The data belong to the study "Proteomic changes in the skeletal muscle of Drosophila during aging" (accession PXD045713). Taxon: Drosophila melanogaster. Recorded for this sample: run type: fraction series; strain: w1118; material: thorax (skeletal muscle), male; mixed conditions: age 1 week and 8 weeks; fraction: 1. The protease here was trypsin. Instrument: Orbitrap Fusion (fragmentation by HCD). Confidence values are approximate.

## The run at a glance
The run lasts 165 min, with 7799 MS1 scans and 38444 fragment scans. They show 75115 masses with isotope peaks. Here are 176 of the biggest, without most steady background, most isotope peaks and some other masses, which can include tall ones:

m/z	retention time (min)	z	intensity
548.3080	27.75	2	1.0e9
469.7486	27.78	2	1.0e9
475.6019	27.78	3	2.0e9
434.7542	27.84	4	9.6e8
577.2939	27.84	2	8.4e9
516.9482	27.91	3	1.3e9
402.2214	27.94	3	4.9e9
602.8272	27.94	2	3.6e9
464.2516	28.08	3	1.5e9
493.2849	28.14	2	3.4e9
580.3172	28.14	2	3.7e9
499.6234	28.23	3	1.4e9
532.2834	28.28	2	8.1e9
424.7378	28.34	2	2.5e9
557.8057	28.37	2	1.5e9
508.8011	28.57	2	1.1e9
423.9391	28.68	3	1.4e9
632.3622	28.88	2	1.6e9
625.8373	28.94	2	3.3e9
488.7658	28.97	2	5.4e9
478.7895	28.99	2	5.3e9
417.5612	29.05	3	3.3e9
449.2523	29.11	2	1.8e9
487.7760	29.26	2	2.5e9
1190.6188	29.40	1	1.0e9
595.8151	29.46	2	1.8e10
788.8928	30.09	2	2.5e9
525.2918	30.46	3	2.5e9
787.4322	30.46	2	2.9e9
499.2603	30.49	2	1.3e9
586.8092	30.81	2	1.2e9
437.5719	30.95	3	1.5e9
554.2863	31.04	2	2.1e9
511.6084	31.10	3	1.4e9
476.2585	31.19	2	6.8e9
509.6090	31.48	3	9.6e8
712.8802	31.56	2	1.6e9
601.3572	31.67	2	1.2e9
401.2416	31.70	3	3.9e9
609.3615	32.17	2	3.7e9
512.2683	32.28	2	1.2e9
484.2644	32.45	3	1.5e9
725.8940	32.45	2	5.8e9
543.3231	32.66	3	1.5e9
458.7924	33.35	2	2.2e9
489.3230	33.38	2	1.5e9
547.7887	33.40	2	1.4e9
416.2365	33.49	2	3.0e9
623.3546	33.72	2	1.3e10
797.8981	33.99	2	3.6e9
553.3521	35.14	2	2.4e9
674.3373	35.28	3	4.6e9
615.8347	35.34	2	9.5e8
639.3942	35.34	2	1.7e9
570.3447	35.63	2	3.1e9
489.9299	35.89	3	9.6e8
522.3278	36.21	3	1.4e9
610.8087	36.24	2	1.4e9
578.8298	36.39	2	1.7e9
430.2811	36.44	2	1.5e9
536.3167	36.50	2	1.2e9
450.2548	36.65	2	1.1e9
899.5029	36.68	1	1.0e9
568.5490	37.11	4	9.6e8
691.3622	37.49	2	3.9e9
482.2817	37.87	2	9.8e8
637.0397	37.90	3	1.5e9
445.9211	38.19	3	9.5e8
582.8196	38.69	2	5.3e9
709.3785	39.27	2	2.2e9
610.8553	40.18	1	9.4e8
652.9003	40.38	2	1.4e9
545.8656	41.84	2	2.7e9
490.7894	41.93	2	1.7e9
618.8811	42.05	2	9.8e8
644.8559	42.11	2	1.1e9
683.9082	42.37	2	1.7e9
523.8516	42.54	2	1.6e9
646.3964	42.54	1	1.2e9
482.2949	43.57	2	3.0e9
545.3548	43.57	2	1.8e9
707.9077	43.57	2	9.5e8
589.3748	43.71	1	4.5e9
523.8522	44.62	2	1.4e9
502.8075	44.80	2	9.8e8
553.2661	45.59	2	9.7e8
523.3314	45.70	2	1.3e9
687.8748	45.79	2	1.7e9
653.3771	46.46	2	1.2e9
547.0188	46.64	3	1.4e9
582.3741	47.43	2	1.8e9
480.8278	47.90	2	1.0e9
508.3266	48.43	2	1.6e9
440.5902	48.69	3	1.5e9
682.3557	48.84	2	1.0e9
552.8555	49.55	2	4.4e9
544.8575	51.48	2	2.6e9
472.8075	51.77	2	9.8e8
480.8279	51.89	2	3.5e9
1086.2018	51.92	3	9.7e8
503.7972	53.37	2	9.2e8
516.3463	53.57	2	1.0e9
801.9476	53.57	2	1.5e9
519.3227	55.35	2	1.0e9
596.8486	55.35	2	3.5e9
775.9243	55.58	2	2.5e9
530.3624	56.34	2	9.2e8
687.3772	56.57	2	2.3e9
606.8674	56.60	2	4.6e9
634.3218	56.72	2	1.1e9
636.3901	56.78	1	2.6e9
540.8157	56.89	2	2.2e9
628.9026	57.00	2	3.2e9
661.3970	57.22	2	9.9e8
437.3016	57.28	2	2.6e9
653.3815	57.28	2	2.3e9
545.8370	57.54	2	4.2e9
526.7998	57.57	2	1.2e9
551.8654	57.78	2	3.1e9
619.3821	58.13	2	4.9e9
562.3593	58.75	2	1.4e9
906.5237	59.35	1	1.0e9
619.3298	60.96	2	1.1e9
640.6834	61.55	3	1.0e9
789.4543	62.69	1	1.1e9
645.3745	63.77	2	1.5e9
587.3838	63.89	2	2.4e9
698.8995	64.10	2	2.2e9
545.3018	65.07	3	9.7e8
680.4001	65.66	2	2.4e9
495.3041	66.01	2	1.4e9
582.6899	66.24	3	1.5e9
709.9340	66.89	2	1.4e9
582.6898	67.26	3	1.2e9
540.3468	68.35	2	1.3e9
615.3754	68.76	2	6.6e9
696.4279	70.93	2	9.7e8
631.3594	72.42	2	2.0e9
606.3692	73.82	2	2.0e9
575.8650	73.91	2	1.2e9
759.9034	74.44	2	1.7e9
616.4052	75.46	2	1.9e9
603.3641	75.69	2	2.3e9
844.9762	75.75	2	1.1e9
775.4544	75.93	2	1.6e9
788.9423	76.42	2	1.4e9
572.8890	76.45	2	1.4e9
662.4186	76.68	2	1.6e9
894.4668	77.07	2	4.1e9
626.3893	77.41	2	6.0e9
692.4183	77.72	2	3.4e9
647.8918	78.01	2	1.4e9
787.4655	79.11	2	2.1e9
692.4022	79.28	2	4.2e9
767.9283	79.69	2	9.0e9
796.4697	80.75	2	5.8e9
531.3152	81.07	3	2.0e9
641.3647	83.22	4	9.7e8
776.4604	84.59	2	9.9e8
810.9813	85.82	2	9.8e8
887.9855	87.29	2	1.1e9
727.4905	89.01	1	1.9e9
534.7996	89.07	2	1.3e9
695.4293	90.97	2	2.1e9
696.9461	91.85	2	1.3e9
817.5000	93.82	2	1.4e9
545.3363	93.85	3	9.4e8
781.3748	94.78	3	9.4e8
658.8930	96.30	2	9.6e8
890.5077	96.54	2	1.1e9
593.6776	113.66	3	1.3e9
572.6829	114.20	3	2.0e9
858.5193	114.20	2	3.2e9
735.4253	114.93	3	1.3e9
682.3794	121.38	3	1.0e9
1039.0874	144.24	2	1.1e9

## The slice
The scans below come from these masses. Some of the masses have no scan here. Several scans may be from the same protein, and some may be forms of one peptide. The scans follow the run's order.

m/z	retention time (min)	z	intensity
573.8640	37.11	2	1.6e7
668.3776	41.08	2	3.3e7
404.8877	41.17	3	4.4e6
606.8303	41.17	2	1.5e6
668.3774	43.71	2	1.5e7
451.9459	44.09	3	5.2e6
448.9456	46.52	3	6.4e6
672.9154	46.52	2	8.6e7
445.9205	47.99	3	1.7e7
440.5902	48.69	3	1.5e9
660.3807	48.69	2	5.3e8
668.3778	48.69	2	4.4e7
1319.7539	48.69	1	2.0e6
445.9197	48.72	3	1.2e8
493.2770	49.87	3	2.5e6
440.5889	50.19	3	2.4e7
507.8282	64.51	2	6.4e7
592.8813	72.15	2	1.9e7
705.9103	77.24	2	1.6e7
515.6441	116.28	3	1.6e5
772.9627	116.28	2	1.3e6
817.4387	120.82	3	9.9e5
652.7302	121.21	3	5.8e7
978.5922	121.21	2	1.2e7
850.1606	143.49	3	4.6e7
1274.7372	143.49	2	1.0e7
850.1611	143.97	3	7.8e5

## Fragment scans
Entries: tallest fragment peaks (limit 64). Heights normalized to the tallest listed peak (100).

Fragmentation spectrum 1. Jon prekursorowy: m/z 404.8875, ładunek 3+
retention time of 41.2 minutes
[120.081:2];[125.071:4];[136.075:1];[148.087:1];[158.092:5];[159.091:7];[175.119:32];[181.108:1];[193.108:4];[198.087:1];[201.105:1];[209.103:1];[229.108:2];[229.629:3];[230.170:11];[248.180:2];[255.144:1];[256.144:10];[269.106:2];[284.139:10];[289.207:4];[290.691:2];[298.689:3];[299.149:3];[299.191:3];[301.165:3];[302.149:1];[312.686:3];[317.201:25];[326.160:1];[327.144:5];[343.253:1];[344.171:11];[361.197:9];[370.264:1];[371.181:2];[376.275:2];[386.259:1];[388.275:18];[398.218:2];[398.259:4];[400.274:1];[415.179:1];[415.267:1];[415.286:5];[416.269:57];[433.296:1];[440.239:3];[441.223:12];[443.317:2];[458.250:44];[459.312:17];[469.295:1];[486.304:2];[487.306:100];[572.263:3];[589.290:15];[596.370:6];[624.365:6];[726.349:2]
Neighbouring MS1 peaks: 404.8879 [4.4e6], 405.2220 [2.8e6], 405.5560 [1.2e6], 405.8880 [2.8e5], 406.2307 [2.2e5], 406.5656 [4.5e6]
ID: (tmt)-SVAHMPWR
Chance of being right: 0.99
Protein: LP05054p (Dmel\CG3702, Q9VQX6)
Interpreted peaks: 158.09 (y1-NH3), 159.09 (imm W), 175.12 (y1), 181.11 (int(AH-CO)), 209.10 (int(AH)), 229.63 (y3++), 230.17 (cleaved tag), 256.14 (int(PW-CO)), 269.11 (int(HM)), 284.14 (int(PW)), 289.21 (a1), 312.69 (b4++), 317.20 (b1), 344.17 (y2-NH3), 361.20 (y2), 388.28 (a2), 398.26 (b2-H2O), 415.18 (int(MPW)), 416.27 (b2), 440.24 (y3-H2O), 441.22 (y3-NH3), 458.25 (y3), 459.31 (a3), 469.30 (b3-H2O), 487.31 (b3), 572.26 (y4-NH3), 589.29 (y4), 596.37 (a4), 624.37 (b4), 726.35 (y5)

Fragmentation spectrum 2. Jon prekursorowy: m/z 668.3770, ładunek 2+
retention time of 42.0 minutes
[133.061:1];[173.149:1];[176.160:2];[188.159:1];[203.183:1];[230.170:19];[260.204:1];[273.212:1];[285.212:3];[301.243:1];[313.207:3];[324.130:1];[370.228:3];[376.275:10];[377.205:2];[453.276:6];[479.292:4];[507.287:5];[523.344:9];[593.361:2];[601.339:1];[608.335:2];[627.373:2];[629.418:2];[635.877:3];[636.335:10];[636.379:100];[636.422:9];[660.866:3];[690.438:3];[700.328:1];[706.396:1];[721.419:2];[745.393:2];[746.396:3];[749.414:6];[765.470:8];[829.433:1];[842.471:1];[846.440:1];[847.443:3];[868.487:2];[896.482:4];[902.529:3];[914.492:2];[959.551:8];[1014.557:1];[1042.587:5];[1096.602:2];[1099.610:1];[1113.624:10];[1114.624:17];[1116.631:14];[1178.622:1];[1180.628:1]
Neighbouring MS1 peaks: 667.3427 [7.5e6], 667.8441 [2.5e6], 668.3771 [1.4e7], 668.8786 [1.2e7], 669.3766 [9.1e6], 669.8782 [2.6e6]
ID: (tmt)-M(ox)GHELFK(tmt)
Chance of being right: 0.99
Protein: Succinate--CoA ligase [ADP/GDP-forming] subunit alpha, mitochondrial (Scsalpha1, Q94522)
Interpreted peaks: 230.17 (cleaved tag), 370.23 (b2-CH4SO), 376.28 (y1), 377.21 (b1), 507.29 (b3-CH4SO), 523.34 (y2), 636.38 (prec-CH4SO++), 636.42 (y3), 700.33 (b4), 749.41 (b5-CH4SO), 765.47 (y4), 896.48 (b6-CH4SO), 902.53 (y5), 959.55 (y6)

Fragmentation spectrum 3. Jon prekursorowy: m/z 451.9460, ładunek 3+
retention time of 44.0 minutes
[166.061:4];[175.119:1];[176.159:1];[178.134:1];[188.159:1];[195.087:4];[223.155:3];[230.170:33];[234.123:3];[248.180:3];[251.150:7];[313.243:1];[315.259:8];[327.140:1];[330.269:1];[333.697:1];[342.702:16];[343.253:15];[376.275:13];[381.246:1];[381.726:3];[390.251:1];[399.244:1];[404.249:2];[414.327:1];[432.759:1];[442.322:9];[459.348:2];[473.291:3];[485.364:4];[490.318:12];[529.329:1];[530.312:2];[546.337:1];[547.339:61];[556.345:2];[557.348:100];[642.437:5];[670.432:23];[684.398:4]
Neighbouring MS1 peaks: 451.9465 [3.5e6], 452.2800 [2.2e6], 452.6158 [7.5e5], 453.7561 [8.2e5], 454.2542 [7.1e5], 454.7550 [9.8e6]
ID: (tmt)-IVDLHGNK(tmt)
Chance of being right: 0.99
Protein: Lethal (3) 80Fj, isoform A (l(3)80Fj, Q7PLL6)
Interpreted peaks: 195.09 (int(HG)), 223.16 (int(LH-CO)), 230.17 (cleaved tag), 251.15 (int(LH)), 315.26 (a1), 342.70 (y4++), 343.25 (b1), 376.28 (y1), 399.24 (y5++), 404.25 (b5++), 414.33 (a2), 432.76 (b6++), 442.32 (b2), 473.29 (y2-NH3), 490.32 (y2), 529.33 (y3-H2O), 530.31 (y3-NH3), 547.34 (y3), 557.35 (b3), 642.44 (a4), 670.43 (b4), 684.40 (y4)

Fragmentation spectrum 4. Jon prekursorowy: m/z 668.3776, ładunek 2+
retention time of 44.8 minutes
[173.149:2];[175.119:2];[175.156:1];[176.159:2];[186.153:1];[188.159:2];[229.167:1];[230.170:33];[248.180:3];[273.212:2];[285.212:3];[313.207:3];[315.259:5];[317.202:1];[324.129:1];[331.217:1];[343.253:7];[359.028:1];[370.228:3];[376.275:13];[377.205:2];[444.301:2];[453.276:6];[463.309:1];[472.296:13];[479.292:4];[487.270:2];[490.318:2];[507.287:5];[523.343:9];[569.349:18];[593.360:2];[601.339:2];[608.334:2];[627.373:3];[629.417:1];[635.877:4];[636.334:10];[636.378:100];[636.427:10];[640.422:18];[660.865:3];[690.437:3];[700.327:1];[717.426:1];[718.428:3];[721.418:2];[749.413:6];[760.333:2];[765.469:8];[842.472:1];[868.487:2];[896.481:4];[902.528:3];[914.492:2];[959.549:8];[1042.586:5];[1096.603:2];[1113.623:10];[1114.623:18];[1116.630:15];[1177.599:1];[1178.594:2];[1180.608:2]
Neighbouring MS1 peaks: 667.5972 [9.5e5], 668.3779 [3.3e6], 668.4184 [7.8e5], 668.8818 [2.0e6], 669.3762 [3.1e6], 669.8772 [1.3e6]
Same precursor as scan 2, but 3 min later. The peaks in common include scan 2's b1, b4, y1, y2, y3, y4, y5 and y6.
ID: (tmt)-M(ox)GHELFK(tmt)
Chance of being right: 0.90
Protein: Succinate--CoA ligase [ADP/GDP-forming] subunit alpha, mitochondrial (Scsalpha1, Q94522)
Interpreted peaks: 230.17 (cleaved tag), 370.23 (b2-CH4SO), 376.28 (y1), 377.21 (b1), 507.29 (b3-CH4SO), 523.34 (y2), 636.38 (prec-CH4SO++), 636.43 (y3), 700.33 (b4), 749.41 (b5-CH4SO), 765.47 (y4), 896.48 (b6-CH4SO), 902.53 (y5), 959.55 (y6)

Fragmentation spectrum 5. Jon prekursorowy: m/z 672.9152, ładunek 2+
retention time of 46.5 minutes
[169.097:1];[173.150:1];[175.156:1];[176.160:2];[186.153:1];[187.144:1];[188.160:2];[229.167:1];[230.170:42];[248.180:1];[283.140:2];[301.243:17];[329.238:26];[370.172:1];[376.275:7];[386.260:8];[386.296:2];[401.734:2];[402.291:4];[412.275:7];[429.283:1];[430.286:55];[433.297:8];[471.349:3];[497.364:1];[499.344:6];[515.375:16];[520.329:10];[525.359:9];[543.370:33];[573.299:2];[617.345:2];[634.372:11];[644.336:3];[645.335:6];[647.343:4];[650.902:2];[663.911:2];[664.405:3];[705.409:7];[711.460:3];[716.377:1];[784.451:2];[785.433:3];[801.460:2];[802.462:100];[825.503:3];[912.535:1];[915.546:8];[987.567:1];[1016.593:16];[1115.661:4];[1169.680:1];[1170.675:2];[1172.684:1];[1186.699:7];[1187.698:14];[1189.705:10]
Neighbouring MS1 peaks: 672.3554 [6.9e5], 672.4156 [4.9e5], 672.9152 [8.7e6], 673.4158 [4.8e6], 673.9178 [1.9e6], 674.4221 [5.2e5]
ID: (tmt)-VTIPANSGK(tmt)
Chance of being right: 0.99
Protein: CD109 antigen (Tep2, Q9NFV7)
Interpreted peaks: 169.10 (int(PA)), 230.17 (cleaved tag), 283.14 (int(PAN)), 301.24 (a1), 329.24 (b1), 370.17 (int(PANS)), 376.28 (y1), 401.73 (y6++), 402.29 (a2), 412.28 (b2-H2O), 430.29 (b2), 433.30 (y2), 515.38 (a3), 520.33 (y3), 525.36 (b3-H2O), 543.37 (b3), 617.35 (y4-NH3), 634.37 (y4), 663.91 (prec-H2O++), 664.41 (prec-NH3++), 705.41 (y5), 711.46 (b5), 784.45 (y6-H2O), 785.43 (y6-NH3), 802.46 (y6), 825.50 (b6), 912.54 (b7), 915.55 (y7), 1016.59 (y8)

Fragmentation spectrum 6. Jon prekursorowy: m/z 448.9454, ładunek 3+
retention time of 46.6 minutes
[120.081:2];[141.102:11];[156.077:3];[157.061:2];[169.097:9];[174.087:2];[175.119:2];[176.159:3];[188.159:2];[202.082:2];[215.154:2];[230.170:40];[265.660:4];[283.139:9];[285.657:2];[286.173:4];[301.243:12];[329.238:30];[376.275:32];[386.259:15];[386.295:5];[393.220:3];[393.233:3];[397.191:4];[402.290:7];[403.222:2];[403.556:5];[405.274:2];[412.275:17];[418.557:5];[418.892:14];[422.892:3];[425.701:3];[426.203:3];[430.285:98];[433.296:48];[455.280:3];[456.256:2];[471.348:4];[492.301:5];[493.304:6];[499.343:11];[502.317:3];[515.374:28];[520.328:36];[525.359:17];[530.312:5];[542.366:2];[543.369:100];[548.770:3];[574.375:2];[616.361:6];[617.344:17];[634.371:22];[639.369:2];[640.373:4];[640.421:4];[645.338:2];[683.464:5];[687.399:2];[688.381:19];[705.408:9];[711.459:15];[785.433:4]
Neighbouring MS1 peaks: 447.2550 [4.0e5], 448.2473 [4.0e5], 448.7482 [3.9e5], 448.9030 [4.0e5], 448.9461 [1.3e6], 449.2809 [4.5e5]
Same neutral mass as scan 5, at another charge and at about the same time. Recurring here: scan 5's b2, b3, b5, y1, y2, y3, y4 and y5.
ID: (tmt)-VTIPANSGK(tmt)
Chance of being right: 0.99
Protein: CD109 antigen (Tep2, Q9NFV7)
Interpreted peaks: 141.10 (int(PA-CO)), 169.10 (int(PA)), 174.09 (int(NS-CO)), 202.08 (int(NS)), 230.17 (cleaved tag), 283.14 (int(PAN)), 301.24 (a1), 329.24 (b1), 376.28 (y1), 393.22 (y6-NH3++), 402.29 (a2), 412.28 (b2-H2O), 430.29 (b2), 433.30 (y2), 502.32 (y3-H2O), 515.37 (a3), 520.33 (y3), 525.36 (b3-H2O), 543.37 (b3), 616.36 (y4-H2O), 617.34 (y4-NH3), 634.37 (y4), 640.42 (b4), 683.46 (a5), 687.40 (y5-H2O), 688.38 (y5-NH3), 705.41 (y5), 711.46 (b5), 785.43 (y6-NH3)

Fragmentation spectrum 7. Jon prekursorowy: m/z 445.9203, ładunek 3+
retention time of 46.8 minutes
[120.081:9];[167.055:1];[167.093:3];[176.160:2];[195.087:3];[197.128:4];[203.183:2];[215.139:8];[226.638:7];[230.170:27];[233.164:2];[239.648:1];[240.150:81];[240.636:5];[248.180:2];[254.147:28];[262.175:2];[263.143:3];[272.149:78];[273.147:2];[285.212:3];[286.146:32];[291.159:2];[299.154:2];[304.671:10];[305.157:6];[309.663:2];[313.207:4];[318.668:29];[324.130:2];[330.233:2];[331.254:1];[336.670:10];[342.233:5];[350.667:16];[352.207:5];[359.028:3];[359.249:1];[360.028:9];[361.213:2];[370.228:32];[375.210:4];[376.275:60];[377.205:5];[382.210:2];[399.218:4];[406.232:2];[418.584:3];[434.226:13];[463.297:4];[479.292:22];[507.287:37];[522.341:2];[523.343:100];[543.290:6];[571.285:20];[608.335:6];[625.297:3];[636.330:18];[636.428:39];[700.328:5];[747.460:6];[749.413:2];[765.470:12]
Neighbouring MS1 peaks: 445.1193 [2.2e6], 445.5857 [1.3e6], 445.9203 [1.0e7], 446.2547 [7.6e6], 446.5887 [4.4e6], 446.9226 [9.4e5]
The same neutral mass as scan 2, at another charge, but 5 min later. Recurring here: scan 2's b1, b4, y1, y2, y3 and y4.
ID: (tmt)-M(ox)GHELFK(tmt)
Chance of being right: 0.99
Protein: Succinate--CoA ligase [ADP/GDP-forming] subunit alpha, mitochondrial (Scsalpha1, Q94522)
Interpreted peaks: 120.08 (imm F), 230.17 (cleaved tag), 262.18 (y2++), 286.15 (b3++), 324.13 (int(GHE)), 350.67 (b4++), 359.25 (y1-NH3), 370.23 (b2-CH4SO), 376.28 (y1), 377.21 (b1), 406.23 (a2), 434.23 (b2), 507.29 (b3-CH4SO), 523.34 (y2), 543.29 (a3), 571.29 (b3), 636.33 (b4-CH4SO), 636.43 (y3), 700.33 (b4), 747.46 (y4-H2O), 749.41 (b5-CH4SO), 765.47 (y4)

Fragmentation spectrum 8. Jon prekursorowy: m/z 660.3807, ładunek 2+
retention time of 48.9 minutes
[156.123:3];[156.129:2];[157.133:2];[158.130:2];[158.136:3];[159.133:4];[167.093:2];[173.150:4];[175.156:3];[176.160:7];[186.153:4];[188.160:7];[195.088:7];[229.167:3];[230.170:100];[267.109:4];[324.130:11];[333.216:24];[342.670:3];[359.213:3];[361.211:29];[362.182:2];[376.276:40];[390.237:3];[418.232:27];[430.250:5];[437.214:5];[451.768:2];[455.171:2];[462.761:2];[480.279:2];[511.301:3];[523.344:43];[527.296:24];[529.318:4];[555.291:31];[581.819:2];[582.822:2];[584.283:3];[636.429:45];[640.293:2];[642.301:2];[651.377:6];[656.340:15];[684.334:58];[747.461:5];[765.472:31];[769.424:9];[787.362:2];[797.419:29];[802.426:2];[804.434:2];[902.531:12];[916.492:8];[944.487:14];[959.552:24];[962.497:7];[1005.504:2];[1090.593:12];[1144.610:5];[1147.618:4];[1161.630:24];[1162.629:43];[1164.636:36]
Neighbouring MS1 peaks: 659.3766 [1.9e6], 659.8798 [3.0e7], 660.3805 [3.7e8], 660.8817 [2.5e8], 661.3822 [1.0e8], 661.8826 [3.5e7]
Relative to scan 7, the neutral mass is about 15.99 Da lighter. Shared peaks include that scan's y1, y2, y3 and y4. Moved by the same mass, divided by the ion's charge: that scan's b1 to 361.21, b2 to 418.23, b3 to 555.29, b4 to 684.33, b4++ to 342.67.
ID: (tmt)-MGHELFK(tmt)
Chance of being right: 0.99
Protein: Succinate--CoA ligase [ADP/GDP-forming] subunit alpha, mitochondrial (Scsalpha1, Q94522)
Interpreted peaks: 167.09 (int(GH-CO)), 195.09 (int(GH)), 230.17 (cleaved tag), 267.11 (int(HE)), 324.13 (int(GHE)), 333.22 (a1), 342.67 (b4++), 361.21 (b1), 376.28 (y1), 390.24 (a2), 418.23 (b2), 437.21 (int(GHEL)), 451.77 (y5++), 480.28 (y6++), 523.34 (y2), 527.30 (a3), 555.29 (b3), 636.43 (y3), 651.38 (prec-H2O++), 656.34 (a4), 684.33 (b4), 747.46 (y4-H2O), 765.47 (y4), 769.42 (a5), 797.42 (b5), 902.53 (y5), 916.49 (a6), 944.49 (b6), 959.55 (y6)

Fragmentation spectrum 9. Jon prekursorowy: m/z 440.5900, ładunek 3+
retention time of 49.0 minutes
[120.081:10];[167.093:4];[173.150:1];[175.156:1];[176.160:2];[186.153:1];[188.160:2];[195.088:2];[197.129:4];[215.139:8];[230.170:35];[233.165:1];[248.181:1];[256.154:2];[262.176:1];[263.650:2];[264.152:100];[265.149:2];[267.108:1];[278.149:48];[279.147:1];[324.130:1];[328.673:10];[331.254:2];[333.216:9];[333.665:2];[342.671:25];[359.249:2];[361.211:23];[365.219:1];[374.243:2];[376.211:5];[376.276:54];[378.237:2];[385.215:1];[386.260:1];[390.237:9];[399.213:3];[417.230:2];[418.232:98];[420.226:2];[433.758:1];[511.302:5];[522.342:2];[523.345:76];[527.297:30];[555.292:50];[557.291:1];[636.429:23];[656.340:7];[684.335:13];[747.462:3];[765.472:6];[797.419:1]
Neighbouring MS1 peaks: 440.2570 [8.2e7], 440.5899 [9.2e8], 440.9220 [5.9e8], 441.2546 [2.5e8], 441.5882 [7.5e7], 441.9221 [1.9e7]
The same neutral mass as scan 8, in a different charge state and at about the same time. Recurring here: that scan's b3, b4, b4++, b5, y1, y2, y3 and y4.
ID: (tmt)-MGHELFK(tmt)
Chance of being right: 0.99
Protein: Succinate--CoA ligase [ADP/GDP-forming] subunit alpha, mitochondrial (Scsalpha1, Q94522)
Interpreted peaks: 120.08 (imm F), 167.09 (int(GH-CO)), 195.09 (int(GH)), 230.17 (cleaved tag), 262.18 (y2++), 267.11 (int(HE)), 278.15 (b3++), 324.13 (int(GHE)), 333.22 (a1), 333.67 (b4-H2O++), 342.67 (b4++), 359.25 (y1-NH3), 361.21 (b1), 376.28 (y1), 390.24 (a2), 399.21 (b5++), 418.23 (b2), 523.35 (y2), 527.30 (a3), 555.29 (b3), 636.43 (y3), 656.34 (a4), 684.34 (b4), 747.46 (y4-H2O), 765.47 (y4), 797.42 (b5)

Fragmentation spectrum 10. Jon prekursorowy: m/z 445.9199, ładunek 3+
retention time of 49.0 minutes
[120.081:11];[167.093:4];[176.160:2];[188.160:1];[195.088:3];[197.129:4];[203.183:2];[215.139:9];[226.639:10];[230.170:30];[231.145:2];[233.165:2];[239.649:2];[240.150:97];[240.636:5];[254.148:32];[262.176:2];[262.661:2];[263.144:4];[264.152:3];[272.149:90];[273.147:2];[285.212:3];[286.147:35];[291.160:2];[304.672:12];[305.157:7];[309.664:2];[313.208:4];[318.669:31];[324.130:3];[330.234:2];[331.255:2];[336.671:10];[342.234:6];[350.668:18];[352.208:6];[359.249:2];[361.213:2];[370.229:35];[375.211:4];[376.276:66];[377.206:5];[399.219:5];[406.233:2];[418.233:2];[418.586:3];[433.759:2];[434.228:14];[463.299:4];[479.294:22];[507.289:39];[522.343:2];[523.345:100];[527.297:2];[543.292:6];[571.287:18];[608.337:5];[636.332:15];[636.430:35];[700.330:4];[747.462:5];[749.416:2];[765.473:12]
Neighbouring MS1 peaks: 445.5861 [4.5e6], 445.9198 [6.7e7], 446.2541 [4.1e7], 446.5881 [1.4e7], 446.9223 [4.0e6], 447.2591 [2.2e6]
The same precursor as scan 7, but 2 min later. Recurring here: that scan's b3++, b4, b4++, y1, y2, y2++, y3 and y4.
ID: (tmt)-M(ox)GHELFK(tmt)
Chance of being right: 0.99
Protein: Succinate--CoA ligase [ADP/GDP-forming] subunit alpha, mitochondrial (Scsalpha1, Q94522)
Interpreted peaks: 120.08 (imm F), 230.17 (cleaved tag), 262.18 (y2++), 286.15 (b3++), 324.13 (int(GHE)), 350.67 (b4++), 359.25 (y1-NH3), 370.23 (b2-CH4SO), 376.28 (y1), 377.21 (b1), 406.23 (a2), 434.23 (b2), 507.29 (b3-CH4SO), 523.35 (y2), 543.29 (a3), 571.29 (b3), 636.33 (b4-CH4SO), 636.43 (y3), 700.33 (b4), 747.46 (y4-H2O), 749.42 (b5-CH4SO), 765.47 (y4)

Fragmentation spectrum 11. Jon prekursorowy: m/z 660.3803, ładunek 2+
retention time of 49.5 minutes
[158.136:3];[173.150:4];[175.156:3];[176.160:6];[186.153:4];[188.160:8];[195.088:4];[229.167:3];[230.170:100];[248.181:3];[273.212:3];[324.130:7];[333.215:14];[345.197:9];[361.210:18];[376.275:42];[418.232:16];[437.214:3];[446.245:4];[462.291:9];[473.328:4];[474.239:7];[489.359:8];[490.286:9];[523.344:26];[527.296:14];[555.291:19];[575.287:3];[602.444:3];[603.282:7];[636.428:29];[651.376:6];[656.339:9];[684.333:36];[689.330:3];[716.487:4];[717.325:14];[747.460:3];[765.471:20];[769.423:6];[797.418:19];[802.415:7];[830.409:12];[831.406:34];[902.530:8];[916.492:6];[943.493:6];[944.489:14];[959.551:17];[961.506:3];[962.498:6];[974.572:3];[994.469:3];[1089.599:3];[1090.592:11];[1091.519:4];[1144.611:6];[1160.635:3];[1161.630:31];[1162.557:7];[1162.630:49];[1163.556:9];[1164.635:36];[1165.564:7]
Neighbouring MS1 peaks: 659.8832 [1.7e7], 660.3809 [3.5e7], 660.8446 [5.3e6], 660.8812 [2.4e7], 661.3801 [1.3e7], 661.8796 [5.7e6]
The same precursor as scan 8. The peaks in common include scan 8's b5, b6, y1, y2, y3, y4, y5 and y6.
ID: (tmt)-MGHELFK(tmt)
Chance of being right: 0.99
Protein: Succinate--CoA ligase [ADP/GDP-forming] subunit alpha, mitochondrial (Scsalpha1, Q94522)
Interpreted peaks: 230.17 (cleaved tag), 324.13 (int(GHE)), 333.22 (a1), 361.21 (b1), 376.28 (y1), 418.23 (b2), 437.21 (int(GHEL)), 523.34 (y2), 527.30 (a3), 555.29 (b3), 636.43 (y3), 651.38 (prec-H2O++), 656.34 (a4), 684.33 (b4), 747.46 (y4-H2O), 765.47 (y4), 769.42 (a5), 797.42 (b5), 902.53 (y5), 916.49 (a6), 944.49 (b6), 959.55 (y6)

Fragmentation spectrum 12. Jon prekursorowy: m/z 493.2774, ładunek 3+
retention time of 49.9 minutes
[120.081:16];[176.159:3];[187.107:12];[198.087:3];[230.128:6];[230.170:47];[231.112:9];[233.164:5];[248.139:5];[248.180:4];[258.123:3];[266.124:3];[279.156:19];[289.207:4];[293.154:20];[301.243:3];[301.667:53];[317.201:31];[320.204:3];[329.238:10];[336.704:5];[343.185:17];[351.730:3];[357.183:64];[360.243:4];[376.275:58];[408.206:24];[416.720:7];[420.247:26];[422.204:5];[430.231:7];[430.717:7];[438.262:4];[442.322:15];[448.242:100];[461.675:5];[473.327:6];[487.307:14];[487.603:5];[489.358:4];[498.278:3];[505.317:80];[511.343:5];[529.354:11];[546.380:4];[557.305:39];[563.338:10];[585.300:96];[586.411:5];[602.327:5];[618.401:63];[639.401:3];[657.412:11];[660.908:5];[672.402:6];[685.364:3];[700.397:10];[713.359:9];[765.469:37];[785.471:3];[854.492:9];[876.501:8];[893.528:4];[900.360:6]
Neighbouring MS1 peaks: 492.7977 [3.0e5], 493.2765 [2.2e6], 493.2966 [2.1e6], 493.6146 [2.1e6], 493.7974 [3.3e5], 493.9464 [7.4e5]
ID: (tmt)-SMHQFLEK(tmt)
Chance of being right: 0.99
Protein: D-amino acid oxidase 2, isoform A (Daao2, Q9VM80)
Interpreted peaks: 120.08 (imm F), 230.17 (cleaved tag), 266.12 (int(HQ)), 289.21 (a1), 293.15 (b3++), 317.20 (b1), 357.18 (b4++), 376.28 (y1), 420.25 (a2), 422.20 (b5-NH3++), 430.23 (b2-H2O), 430.72 (b5++), 438.26 (y5-H2O++), 448.24 (b2), 487.31 (y2-H2O), 487.60 (prec-NH3+++), 505.32 (y2), 557.31 (a3), 585.30 (b3), 618.40 (y3), 685.36 (a4), 713.36 (b4), 765.47 (y4), 876.50 (y5-NH3), 893.53 (y5)

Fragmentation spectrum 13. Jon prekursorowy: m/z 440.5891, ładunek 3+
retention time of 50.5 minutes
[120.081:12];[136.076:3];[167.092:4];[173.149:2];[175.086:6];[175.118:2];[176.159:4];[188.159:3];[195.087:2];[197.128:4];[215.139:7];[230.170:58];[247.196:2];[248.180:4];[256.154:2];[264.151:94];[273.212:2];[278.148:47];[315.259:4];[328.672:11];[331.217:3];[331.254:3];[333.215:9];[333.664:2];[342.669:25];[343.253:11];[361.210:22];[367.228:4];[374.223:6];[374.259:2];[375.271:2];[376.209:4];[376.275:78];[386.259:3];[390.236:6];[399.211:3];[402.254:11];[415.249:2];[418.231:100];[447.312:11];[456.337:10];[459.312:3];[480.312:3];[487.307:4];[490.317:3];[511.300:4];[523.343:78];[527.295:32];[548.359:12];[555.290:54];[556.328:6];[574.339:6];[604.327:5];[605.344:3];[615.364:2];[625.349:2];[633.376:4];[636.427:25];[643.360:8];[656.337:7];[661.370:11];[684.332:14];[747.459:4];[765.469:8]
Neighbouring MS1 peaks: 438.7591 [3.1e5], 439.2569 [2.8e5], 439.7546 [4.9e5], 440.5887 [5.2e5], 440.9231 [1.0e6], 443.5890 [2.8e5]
Same neutral mass as scan 11, at another charge. Shared peaks include that scan's b1, b2, b3, b4, y1, y2, y3 and y4.
ID: (tmt)-MGHELFK(tmt)
Chance of being right: 0.99
Protein: Succinate--CoA ligase [ADP/GDP-forming] subunit alpha, mitochondrial (Scsalpha1, Q94522)
Interpreted peaks: 120.08 (imm F), 167.09 (int(GH-CO)), 195.09 (int(GH)), 230.17 (cleaved tag), 278.15 (b3++), 333.22 (a1), 333.66 (b4-H2O++), 342.67 (b4++), 361.21 (b1), 376.28 (y1), 390.24 (a2), 399.21 (b5++), 418.23 (b2), 523.34 (y2), 527.30 (a3), 555.29 (b3), 636.43 (y3), 656.34 (a4), 684.33 (b4), 747.46 (y4-H2O), 765.47 (y4)

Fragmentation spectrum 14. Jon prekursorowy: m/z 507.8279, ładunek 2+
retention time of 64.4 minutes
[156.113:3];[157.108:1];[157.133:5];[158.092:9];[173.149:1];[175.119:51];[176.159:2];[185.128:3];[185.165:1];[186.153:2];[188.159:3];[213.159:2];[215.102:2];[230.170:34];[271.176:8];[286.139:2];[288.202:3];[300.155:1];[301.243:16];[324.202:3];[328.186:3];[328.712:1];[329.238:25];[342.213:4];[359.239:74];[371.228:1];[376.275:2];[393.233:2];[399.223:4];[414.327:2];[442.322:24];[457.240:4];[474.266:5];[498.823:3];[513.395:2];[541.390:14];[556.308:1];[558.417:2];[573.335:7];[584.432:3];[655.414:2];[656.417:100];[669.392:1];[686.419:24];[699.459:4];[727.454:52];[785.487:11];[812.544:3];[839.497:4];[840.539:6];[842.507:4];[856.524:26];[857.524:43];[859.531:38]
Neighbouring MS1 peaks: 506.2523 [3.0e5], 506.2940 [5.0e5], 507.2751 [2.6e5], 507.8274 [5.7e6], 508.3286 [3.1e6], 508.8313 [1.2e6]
ID: (tmt)-VLVDAIR
Chance of being right: 0.95
Protein: Uncoordinated 115a, isoform B (Unc-115a, E1JIH3)
Interpreted peaks: 157.11 (y1-H2O), 157.13 (int(AI-CO)), 158.09 (y1-NH3), 175.12 (y1), 185.13 (int(AI)), 185.17 (int(LV-CO)), 213.16 (int(LV)), 215.10 (int(VD)), 230.17 (cleaved tag), 271.18 (y2-NH3), 286.14 (int(VDA)), 288.20 (y2), 300.16 (int(DAI)), 301.24 (a1), 328.19 (int(LVD)), 329.24 (b1), 342.21 (y3-NH3), 359.24 (y3), 399.22 (int(LVDA)), 414.33 (a2), 442.32 (b2), 457.24 (y4-NH3), 474.27 (y4), 498.82 (prec-H2O++), 513.40 (a3), 541.39 (b3), 556.31 (y5-NH3), 573.34 (y5), 656.42 (b4), 669.39 (y6-NH3), 686.42 (y6), 699.46 (a5), 727.45 (b5), 812.54 (a6), 840.54 (b6)

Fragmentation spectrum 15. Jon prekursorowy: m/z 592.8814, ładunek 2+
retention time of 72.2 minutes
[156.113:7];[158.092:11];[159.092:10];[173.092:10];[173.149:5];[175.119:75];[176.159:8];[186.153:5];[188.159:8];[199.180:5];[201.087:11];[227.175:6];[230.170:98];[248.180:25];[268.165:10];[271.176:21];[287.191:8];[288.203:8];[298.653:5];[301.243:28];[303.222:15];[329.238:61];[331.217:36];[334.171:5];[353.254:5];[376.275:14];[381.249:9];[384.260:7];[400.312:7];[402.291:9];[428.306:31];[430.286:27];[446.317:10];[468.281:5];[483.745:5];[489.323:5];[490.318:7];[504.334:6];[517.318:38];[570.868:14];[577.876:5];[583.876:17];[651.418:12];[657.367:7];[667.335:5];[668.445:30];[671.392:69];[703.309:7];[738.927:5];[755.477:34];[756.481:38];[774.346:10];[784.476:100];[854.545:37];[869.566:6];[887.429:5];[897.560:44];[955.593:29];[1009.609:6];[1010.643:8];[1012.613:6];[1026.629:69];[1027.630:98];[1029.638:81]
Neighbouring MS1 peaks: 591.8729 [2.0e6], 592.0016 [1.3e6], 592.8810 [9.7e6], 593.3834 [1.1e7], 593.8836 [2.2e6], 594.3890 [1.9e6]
ID: (tmt)-TVSPGLILR
Chance of being right: 0.99
Protein: Uncoordinated 115a, isoform B (Unc-115a, E1JIH3)
Interpreted peaks: 158.09 (y1-NH3), 175.12 (y1), 199.18 (int(LI-CO)), 227.18 (int(LI)), 230.17 (cleaved tag), 268.17 (int(PGL)), 271.18 (y2-NH3), 288.20 (y2), 303.22 (a1), 331.22 (b1), 381.25 (int(PGLI)), 384.26 (y3-NH3), 402.29 (a2), 430.29 (b2), 489.32 (a3), 517.32 (b3), 583.88 (prec-H2O++), 651.42 (y6-NH3), 668.45 (y6), 671.39 (b5), 755.48 (y7), 756.48 (a6), 784.48 (b6), 854.55 (y8), 869.57 (a7), 897.56 (b7), 1010.64 (b8)

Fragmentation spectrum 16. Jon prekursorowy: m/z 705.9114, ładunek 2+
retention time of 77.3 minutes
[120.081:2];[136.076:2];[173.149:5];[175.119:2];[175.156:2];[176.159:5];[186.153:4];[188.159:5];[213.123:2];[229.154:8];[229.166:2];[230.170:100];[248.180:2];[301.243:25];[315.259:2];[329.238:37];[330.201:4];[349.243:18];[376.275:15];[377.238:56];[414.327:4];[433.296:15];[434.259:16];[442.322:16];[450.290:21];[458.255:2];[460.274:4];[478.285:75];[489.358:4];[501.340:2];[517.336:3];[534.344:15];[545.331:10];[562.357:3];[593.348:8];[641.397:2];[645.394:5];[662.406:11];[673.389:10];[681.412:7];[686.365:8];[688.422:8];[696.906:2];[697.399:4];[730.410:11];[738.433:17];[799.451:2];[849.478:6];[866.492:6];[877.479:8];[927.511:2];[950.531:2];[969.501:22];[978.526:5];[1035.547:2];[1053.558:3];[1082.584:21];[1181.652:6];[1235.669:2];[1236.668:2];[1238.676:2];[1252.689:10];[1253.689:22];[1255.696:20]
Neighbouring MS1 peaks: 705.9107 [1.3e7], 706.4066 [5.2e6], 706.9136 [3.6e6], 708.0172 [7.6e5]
ID: [+229.1629]-VICQGFTGK[+229.1629]
Chance of being right: 0.90
Protein: Succinate--CoA ligase [ADP/GDP-forming] subunit alpha, mitochondrial (Scsalpha1, Q94522)
Interpreted peaks: 120.08 (imm F), 230.17 (cleaved tag), 301.24 (a1), 329.24 (b1), 376.28 (y1), 414.33 (a2), 433.30 (y2), 442.32 (b2), 517.34 (a3), 534.34 (y3), 545.33 (b3), 645.39 (a4), 673.39 (b4), 681.41 (y4), 696.91 (prec-H2O++), 697.40 (prec-NH3++), 730.41 (b5), 738.43 (y5), 849.48 (a6), 866.49 (y6), 877.48 (b6), 950.53 (a7), 969.50 (y7), 978.53 (b7), 1035.55 (b8), 1082.58 (y8)

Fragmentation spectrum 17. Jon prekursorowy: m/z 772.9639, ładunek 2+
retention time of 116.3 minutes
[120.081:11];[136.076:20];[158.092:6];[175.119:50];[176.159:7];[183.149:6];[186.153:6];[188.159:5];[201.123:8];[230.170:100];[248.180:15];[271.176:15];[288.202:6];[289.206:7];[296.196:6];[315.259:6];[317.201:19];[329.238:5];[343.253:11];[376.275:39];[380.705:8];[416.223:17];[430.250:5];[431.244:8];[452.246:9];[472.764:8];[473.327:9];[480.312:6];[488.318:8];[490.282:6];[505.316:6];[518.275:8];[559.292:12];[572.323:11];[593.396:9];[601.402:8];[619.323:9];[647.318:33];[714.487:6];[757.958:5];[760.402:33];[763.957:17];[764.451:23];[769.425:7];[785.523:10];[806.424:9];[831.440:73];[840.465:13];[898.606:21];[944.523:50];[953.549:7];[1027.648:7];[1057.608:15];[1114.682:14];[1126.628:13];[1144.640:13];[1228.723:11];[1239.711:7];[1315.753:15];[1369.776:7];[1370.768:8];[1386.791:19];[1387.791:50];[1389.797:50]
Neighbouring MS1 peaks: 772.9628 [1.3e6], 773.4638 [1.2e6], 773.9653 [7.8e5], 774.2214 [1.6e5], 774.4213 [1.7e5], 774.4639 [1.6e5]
ID: (tmt)-SNSELALISILR
Chance of being right: 0.99
Protein: Lethal (3) 80Fj, isoform A (l(3)80Fj, Q7PLL6)
Interpreted peaks: 158.09 (y1-NH3), 175.12 (y1), 201.12 (int(IS)), 230.17 (cleaved tag), 271.18 (y2-NH3), 288.20 (y2), 289.21 (a1), 317.20 (b1), 431.24 (b2), 488.32 (y4), 490.28 (a3), 518.28 (b3), 601.40 (y5), 619.32 (a4), 647.32 (b4), 714.49 (y6), 760.40 (b5), 763.96 (prec-H2O++), 764.45 (prec-NH3++), 785.52 (y7), 831.44 (b6), 898.61 (y8), 944.52 (b7), 1027.65 (y9), 1057.61 (b8), 1114.68 (y10), 1126.63 (b9-H2O), 1144.64 (b9), 1228.72 (y11), 1239.71 (b10-H2O)

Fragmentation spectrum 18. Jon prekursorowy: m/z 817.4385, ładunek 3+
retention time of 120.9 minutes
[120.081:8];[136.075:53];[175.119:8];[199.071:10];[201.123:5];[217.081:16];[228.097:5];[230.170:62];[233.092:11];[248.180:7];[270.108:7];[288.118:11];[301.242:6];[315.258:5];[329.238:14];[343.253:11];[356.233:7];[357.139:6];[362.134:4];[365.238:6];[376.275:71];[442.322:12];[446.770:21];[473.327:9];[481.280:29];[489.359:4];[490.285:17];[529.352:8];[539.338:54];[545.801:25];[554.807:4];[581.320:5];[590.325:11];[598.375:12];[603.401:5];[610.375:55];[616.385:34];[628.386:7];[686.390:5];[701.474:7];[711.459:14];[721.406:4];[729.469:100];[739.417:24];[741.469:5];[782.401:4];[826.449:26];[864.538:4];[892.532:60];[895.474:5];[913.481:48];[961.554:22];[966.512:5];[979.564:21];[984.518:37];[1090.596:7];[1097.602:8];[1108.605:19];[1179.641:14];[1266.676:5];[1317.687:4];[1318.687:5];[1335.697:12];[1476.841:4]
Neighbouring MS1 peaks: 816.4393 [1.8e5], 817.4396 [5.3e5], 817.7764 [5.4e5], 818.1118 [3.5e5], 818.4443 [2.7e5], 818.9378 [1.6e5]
ID: (tmt)-VISSLYSEASSLASSEAYK(tmt)
Chance of being right: 0.99
Protein: Protein verrocchio (ver, Q9VTZ2)
Interpreted peaks: 136.08 (imm Y), 199.07 (int(SE-H2O)), 201.12 (int(IS)), 217.08 (int(SE)), 230.17 (cleaved tag), 270.11 (int(SEA-H2O)), 288.12 (int(SEA)), 301.24 (a1), 329.24 (b1), 376.28 (y1), 442.32 (b2), 529.35 (b3), 539.34 (y2), 598.38 (b4-H2O), 610.38 (y3), 616.39 (b4), 701.47 (a5), 711.46 (b5-H2O), 721.41 (y4-H2O), 729.47 (b5), 739.42 (y4), 826.45 (y5), 864.54 (a6), 892.53 (b6), 895.47 (y6-H2O), 913.48 (y6), 961.55 (b7-H2O), 966.51 (y7-H2O), 979.56 (b7), 984.52 (y7), 1090.60 (b8-H2O), 1097.60 (y8), 1108.61 (b8), 1179.64 (b9), 1266.68 (b10), 1335.70 (b11-H2O)

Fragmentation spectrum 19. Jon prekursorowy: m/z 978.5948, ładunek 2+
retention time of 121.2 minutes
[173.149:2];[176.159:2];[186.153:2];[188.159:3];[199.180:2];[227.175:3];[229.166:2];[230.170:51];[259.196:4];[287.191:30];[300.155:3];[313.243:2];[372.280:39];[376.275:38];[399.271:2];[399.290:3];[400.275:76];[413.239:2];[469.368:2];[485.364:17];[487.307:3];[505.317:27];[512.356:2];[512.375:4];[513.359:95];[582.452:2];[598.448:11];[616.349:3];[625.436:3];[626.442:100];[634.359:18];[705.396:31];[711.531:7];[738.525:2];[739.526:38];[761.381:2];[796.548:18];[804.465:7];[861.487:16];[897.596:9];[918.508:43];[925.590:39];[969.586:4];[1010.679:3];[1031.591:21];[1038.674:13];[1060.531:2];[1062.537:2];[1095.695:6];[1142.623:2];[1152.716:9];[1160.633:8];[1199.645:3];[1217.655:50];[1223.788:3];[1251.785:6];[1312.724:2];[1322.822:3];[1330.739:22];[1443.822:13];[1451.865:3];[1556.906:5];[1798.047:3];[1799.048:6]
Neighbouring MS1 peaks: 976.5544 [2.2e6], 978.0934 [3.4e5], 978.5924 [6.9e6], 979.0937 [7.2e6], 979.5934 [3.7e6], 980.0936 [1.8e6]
ID: (tmt)-GIILIGEIGGVAEEK(tmt)
Chance of being right: 0.99
Protein: Succinate--CoA ligase [ADP/GDP-forming] subunit alpha, mitochondrial (Scsalpha1, Q94522)
Interpreted peaks: 199.18 (int(II-CO)), 227.18 (int(II)), 230.17 (cleaved tag), 259.20 (a1), 287.19 (b1), 300.16 (int(IGE)), 372.28 (a2), 376.28 (y1), 400.28 (b2), 413.24 (int(LIGE)), 485.36 (a3), 487.31 (y2-H2O), 505.32 (y2), 513.36 (b3), 598.45 (a4), 616.35 (y3-H2O), 626.44 (b4), 634.36 (y3), 705.40 (y4), 711.53 (a5), 739.53 (b5), 796.55 (b6), 804.47 (y5), 861.49 (y6), 897.60 (a7), 918.51 (y7), 925.59 (b7), 969.59 (prec-H2O++), 1010.68 (a8), 1031.59 (y8), 1038.67 (b8), 1095.70 (b9), 1142.62 (y9-H2O), 1152.72 (b10), 1160.63 (y9), 1199.65 (y10-H2O), 1217.66 (y10), 1223.79 (a11), 1251.79 (b11), 1312.72 (y11-H2O), 1322.82 (b12), 1330.74 (y11), 1443.82 (y12), 1451.87 (b13), 1556.91 (y13)

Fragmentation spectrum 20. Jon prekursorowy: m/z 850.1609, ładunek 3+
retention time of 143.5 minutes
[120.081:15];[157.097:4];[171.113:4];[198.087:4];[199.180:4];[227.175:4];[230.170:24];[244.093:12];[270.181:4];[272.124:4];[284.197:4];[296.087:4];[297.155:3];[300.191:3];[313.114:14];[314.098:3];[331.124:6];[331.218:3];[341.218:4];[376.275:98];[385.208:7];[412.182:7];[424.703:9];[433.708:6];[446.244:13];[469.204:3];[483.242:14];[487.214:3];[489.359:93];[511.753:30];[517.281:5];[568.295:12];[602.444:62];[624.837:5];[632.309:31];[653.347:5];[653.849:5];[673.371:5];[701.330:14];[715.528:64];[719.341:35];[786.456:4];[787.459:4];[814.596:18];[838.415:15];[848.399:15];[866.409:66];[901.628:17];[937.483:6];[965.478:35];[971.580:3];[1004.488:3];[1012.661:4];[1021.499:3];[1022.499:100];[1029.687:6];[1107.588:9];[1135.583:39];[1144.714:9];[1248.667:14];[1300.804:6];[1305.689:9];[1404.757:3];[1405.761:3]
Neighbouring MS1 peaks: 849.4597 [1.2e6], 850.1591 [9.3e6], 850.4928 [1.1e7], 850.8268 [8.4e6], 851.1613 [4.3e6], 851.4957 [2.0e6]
ID: (tmt)-TDADSFVGLLGVDQSVLLLK(tmt)
Chance of being right: 0.99
Protein: CD109 antigen (Tep2, Q9NFV7)
Interpreted peaks: 120.08 (imm F), 157.10 (int(VG)), 171.11 (int(GL)), 199.18 (int(LL-CO)), 227.18 (int(LL)), 230.17 (cleaved tag), 244.09 (int(DQ)), 270.18 (int(VGL)), 272.12 (int(GVD)), 284.20 (int(GLL)), 300.19 (int(SVL)), 313.11 (int(DQS-H2O)), 331.12 (int(DQS)), 331.22 (b1), 341.22 (int(GLLG)), 376.28 (y1), 385.21 (int(LGVD)), 446.24 (b2), 489.36 (y2), 517.28 (b3), 602.44 (y3), 632.31 (b4), 701.33 (b5-H2O), 715.53 (y4), 719.34 (b5), 814.60 (y5), 838.42 (a6), 848.40 (b6-H2O), 866.41 (b6), 901.63 (y6), 937.48 (a7), 965.48 (b7), 1004.49 (b8-H2O), 1012.66 (y7-NH3), 1022.50 (b8), 1029.69 (y7), 1107.59 (a9), 1135.58 (b9), 1144.71 (y8), 1248.67 (b10), 1300.80 (y10), 1305.69 (b11), 1404.76 (b12), 1405.76 (b12 M+1)

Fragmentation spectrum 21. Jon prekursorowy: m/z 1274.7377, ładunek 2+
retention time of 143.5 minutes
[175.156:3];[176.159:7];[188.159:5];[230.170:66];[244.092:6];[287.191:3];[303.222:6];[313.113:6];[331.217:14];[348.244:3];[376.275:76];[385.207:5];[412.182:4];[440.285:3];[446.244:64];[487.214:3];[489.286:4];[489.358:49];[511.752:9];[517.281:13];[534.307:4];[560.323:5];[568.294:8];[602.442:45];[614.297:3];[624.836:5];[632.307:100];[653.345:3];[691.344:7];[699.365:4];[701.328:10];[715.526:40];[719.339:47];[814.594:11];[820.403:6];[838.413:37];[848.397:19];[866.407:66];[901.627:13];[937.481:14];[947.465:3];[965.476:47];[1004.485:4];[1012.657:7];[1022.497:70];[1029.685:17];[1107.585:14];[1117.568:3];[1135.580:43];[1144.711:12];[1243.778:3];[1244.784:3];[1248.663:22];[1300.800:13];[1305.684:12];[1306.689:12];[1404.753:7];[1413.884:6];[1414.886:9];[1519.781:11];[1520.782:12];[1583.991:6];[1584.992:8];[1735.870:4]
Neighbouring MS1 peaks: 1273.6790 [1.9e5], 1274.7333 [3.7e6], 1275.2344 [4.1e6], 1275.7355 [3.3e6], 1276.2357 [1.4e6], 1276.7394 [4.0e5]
Same neutral mass as scan 20, in a different charge state and at about the same time. The peaks in common include scan 20's y2, y3, y4, y5, y6, y7, y8 and y10.
ID: (tmt)-TDADSFVGLLGVDQSVLLLK(tmt)
Chance of being right: 0.99
Protein: CD109 antigen (Tep2, Q9NFV7)
Interpreted peaks: 230.17 (cleaved tag), 244.09 (int(DQ)), 303.22 (a1), 331.22 (b1), 376.28 (y1), 385.21 (int(LGVD)), 446.24 (b2), 489.29 (a3), 489.36 (y2), 517.28 (b3), 602.44 (y3), 614.30 (b4-H2O), 632.31 (b4), 691.34 (a5), 701.33 (b5-H2O), 715.53 (y4), 719.34 (b5), 814.59 (y5), 838.41 (a6), 848.40 (b6-H2O), 866.41 (b6), 901.63 (y6), 937.48 (a7), 947.47 (b7-H2O), 965.48 (b7), 1004.49 (b8-H2O), 1012.66 (y7-NH3), 1022.50 (b8), 1029.69 (y7), 1107.59 (a9), 1117.57 (b9-H2O), 1135.58 (b9), 1144.71 (y8), 1243.78 (y9), 1244.78 (y9 M+1), 1248.66 (b10), 1300.80 (y10), 1305.68 (b11), 1306.69 (b11 M+1), 1404.75 (b12), 1413.88 (y11), 1414.89 (y11 M+1), 1519.78 (b13), 1520.78 (b13 M+1), 1583.99 (y13), 1584.99 (y13 M+1)

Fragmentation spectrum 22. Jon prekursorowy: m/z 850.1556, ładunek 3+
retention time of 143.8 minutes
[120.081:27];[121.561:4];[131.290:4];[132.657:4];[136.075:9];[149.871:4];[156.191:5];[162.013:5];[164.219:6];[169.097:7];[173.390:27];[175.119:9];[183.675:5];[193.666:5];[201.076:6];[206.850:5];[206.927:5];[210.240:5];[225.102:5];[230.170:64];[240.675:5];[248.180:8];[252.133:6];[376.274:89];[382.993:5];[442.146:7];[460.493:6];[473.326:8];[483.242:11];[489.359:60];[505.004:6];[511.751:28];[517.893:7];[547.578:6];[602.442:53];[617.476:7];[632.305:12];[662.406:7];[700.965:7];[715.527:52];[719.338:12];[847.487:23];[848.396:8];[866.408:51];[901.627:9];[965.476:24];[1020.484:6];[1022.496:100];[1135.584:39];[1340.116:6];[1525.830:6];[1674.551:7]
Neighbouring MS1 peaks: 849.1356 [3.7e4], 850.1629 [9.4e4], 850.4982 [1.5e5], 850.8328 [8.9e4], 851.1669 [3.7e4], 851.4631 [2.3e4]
The same neutral mass as scan 21, in a different charge state and at about the same time. The peaks in common include scan 21's b7, b8, b9, y1, y2, y3, y4 and y6.
ID: (tmt)-TDADSFVGLLGVDQSVLLLK(tmt)
Chance of being right: 0.99
Protein: CD109 antigen (Tep2, Q9NFV7)
Interpreted peaks: 120.08 (imm F), 230.17 (cleaved tag), 376.27 (y1), 489.36 (y2), 602.44 (y3), 632.31 (b4), 715.53 (y4), 719.34 (b5), 848.40 (b6-H2O), 866.41 (b6), 901.63 (y6), 965.48 (b7), 1022.50 (b8), 1135.58 (b9)

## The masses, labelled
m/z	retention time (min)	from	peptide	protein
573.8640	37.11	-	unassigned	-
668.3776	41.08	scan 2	(tmt)-M(ox)GHELFK(tmt)	Scsalpha1
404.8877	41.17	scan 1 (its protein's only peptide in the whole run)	(tmt)-SVAHMPWR	LP05054p (Q9VQX6) (rests on one peptide)
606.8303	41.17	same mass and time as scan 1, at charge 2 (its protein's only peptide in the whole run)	(tmt)-SVAHMPWR	LP05054p (Q9VQX6) (rests on one peptide)
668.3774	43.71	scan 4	(tmt)-M(ox)GHELFK(tmt)	Scsalpha1
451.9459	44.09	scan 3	(tmt)-IVDLHGNK(tmt)	l(3)80Fj
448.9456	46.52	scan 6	(tmt)-VTIPANSGK(tmt)	Tep2
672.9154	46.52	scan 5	(tmt)-VTIPANSGK(tmt)	Tep2
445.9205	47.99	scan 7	(tmt)-M(ox)GHELFK(tmt)	Scsalpha1
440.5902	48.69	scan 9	(tmt)-MGHELFK(tmt)	Scsalpha1
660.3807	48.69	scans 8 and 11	(tmt)-MGHELFK(tmt)	Scsalpha1
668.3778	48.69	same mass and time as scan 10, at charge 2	(tmt)-M(ox)GHELFK(tmt)	Scsalpha1
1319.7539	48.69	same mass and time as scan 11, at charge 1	(tmt)-MGHELFK(tmt)	Scsalpha1
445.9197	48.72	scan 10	(tmt)-M(ox)GHELFK(tmt)	Scsalpha1
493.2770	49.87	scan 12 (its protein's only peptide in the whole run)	(tmt)-SMHQFLEK(tmt)	Daao2 (rests on one peptide)
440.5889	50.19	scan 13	(tmt)-MGHELFK(tmt)	Scsalpha1
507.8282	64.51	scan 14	(tmt)-VLVDAIR	Unc-115a
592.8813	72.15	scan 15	(tmt)-TVSPGLILR	Unc-115a
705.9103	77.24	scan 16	[+229.1629]-VICQGFTGK[+229.1629]	Scsalpha1
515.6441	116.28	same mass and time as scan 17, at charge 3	(tmt)-SNSELALISILR	l(3)80Fj
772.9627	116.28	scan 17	(tmt)-SNSELALISILR	l(3)80Fj
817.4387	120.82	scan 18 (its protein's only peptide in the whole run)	(tmt)-VISSLYSEASSLASSEAYK(tmt)	ver (rests on one peptide)
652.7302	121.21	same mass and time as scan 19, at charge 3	(tmt)-GIILIGEIGGVAEEK(tmt)	Scsalpha1
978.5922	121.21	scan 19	(tmt)-GIILIGEIGGVAEEK(tmt)	Scsalpha1
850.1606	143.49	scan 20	(tmt)-TDADSFVGLLGVDQSVLLLK(tmt)	Tep2
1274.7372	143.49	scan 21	(tmt)-TDADSFVGLLGVDQSVLLLK(tmt)	Tep2
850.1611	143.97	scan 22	(tmt)-TDADSFVGLLGVDQSVLLLK(tmt)	Tep2

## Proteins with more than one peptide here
- Scans 2, 4, 7, 8, 9, 10, 11, 13, 16 and 19: 3 peptides of Succinate--CoA ligase [ADP/GDP-forming] subunit alpha, mitochondrial (Scsalpha1, Q94522). These scans cover residues 40-48, 233-247 and 314-320 of its 328 residues.
- Scans 3 and 17: 2 peptides of Lethal (3) 80Fj, isoform A (l(3)80Fj, Q7PLL6). These scans cover residues 1241-1248 and 2568-2579 of its 2630 residues.
- Scans 5, 6, 20, 21 and 22: 2 peptides of CD109 antigen (Tep2, Q9NFV7). These scans cover residues 559-578 and 812-820 of its 1420 residues.
- Scans 14 and 15: 2 peptides of Uncoordinated 115a, isoform B (Unc-115a, E1JIH3). These scans cover residues 390-398 and 475-481 of its 844 residues.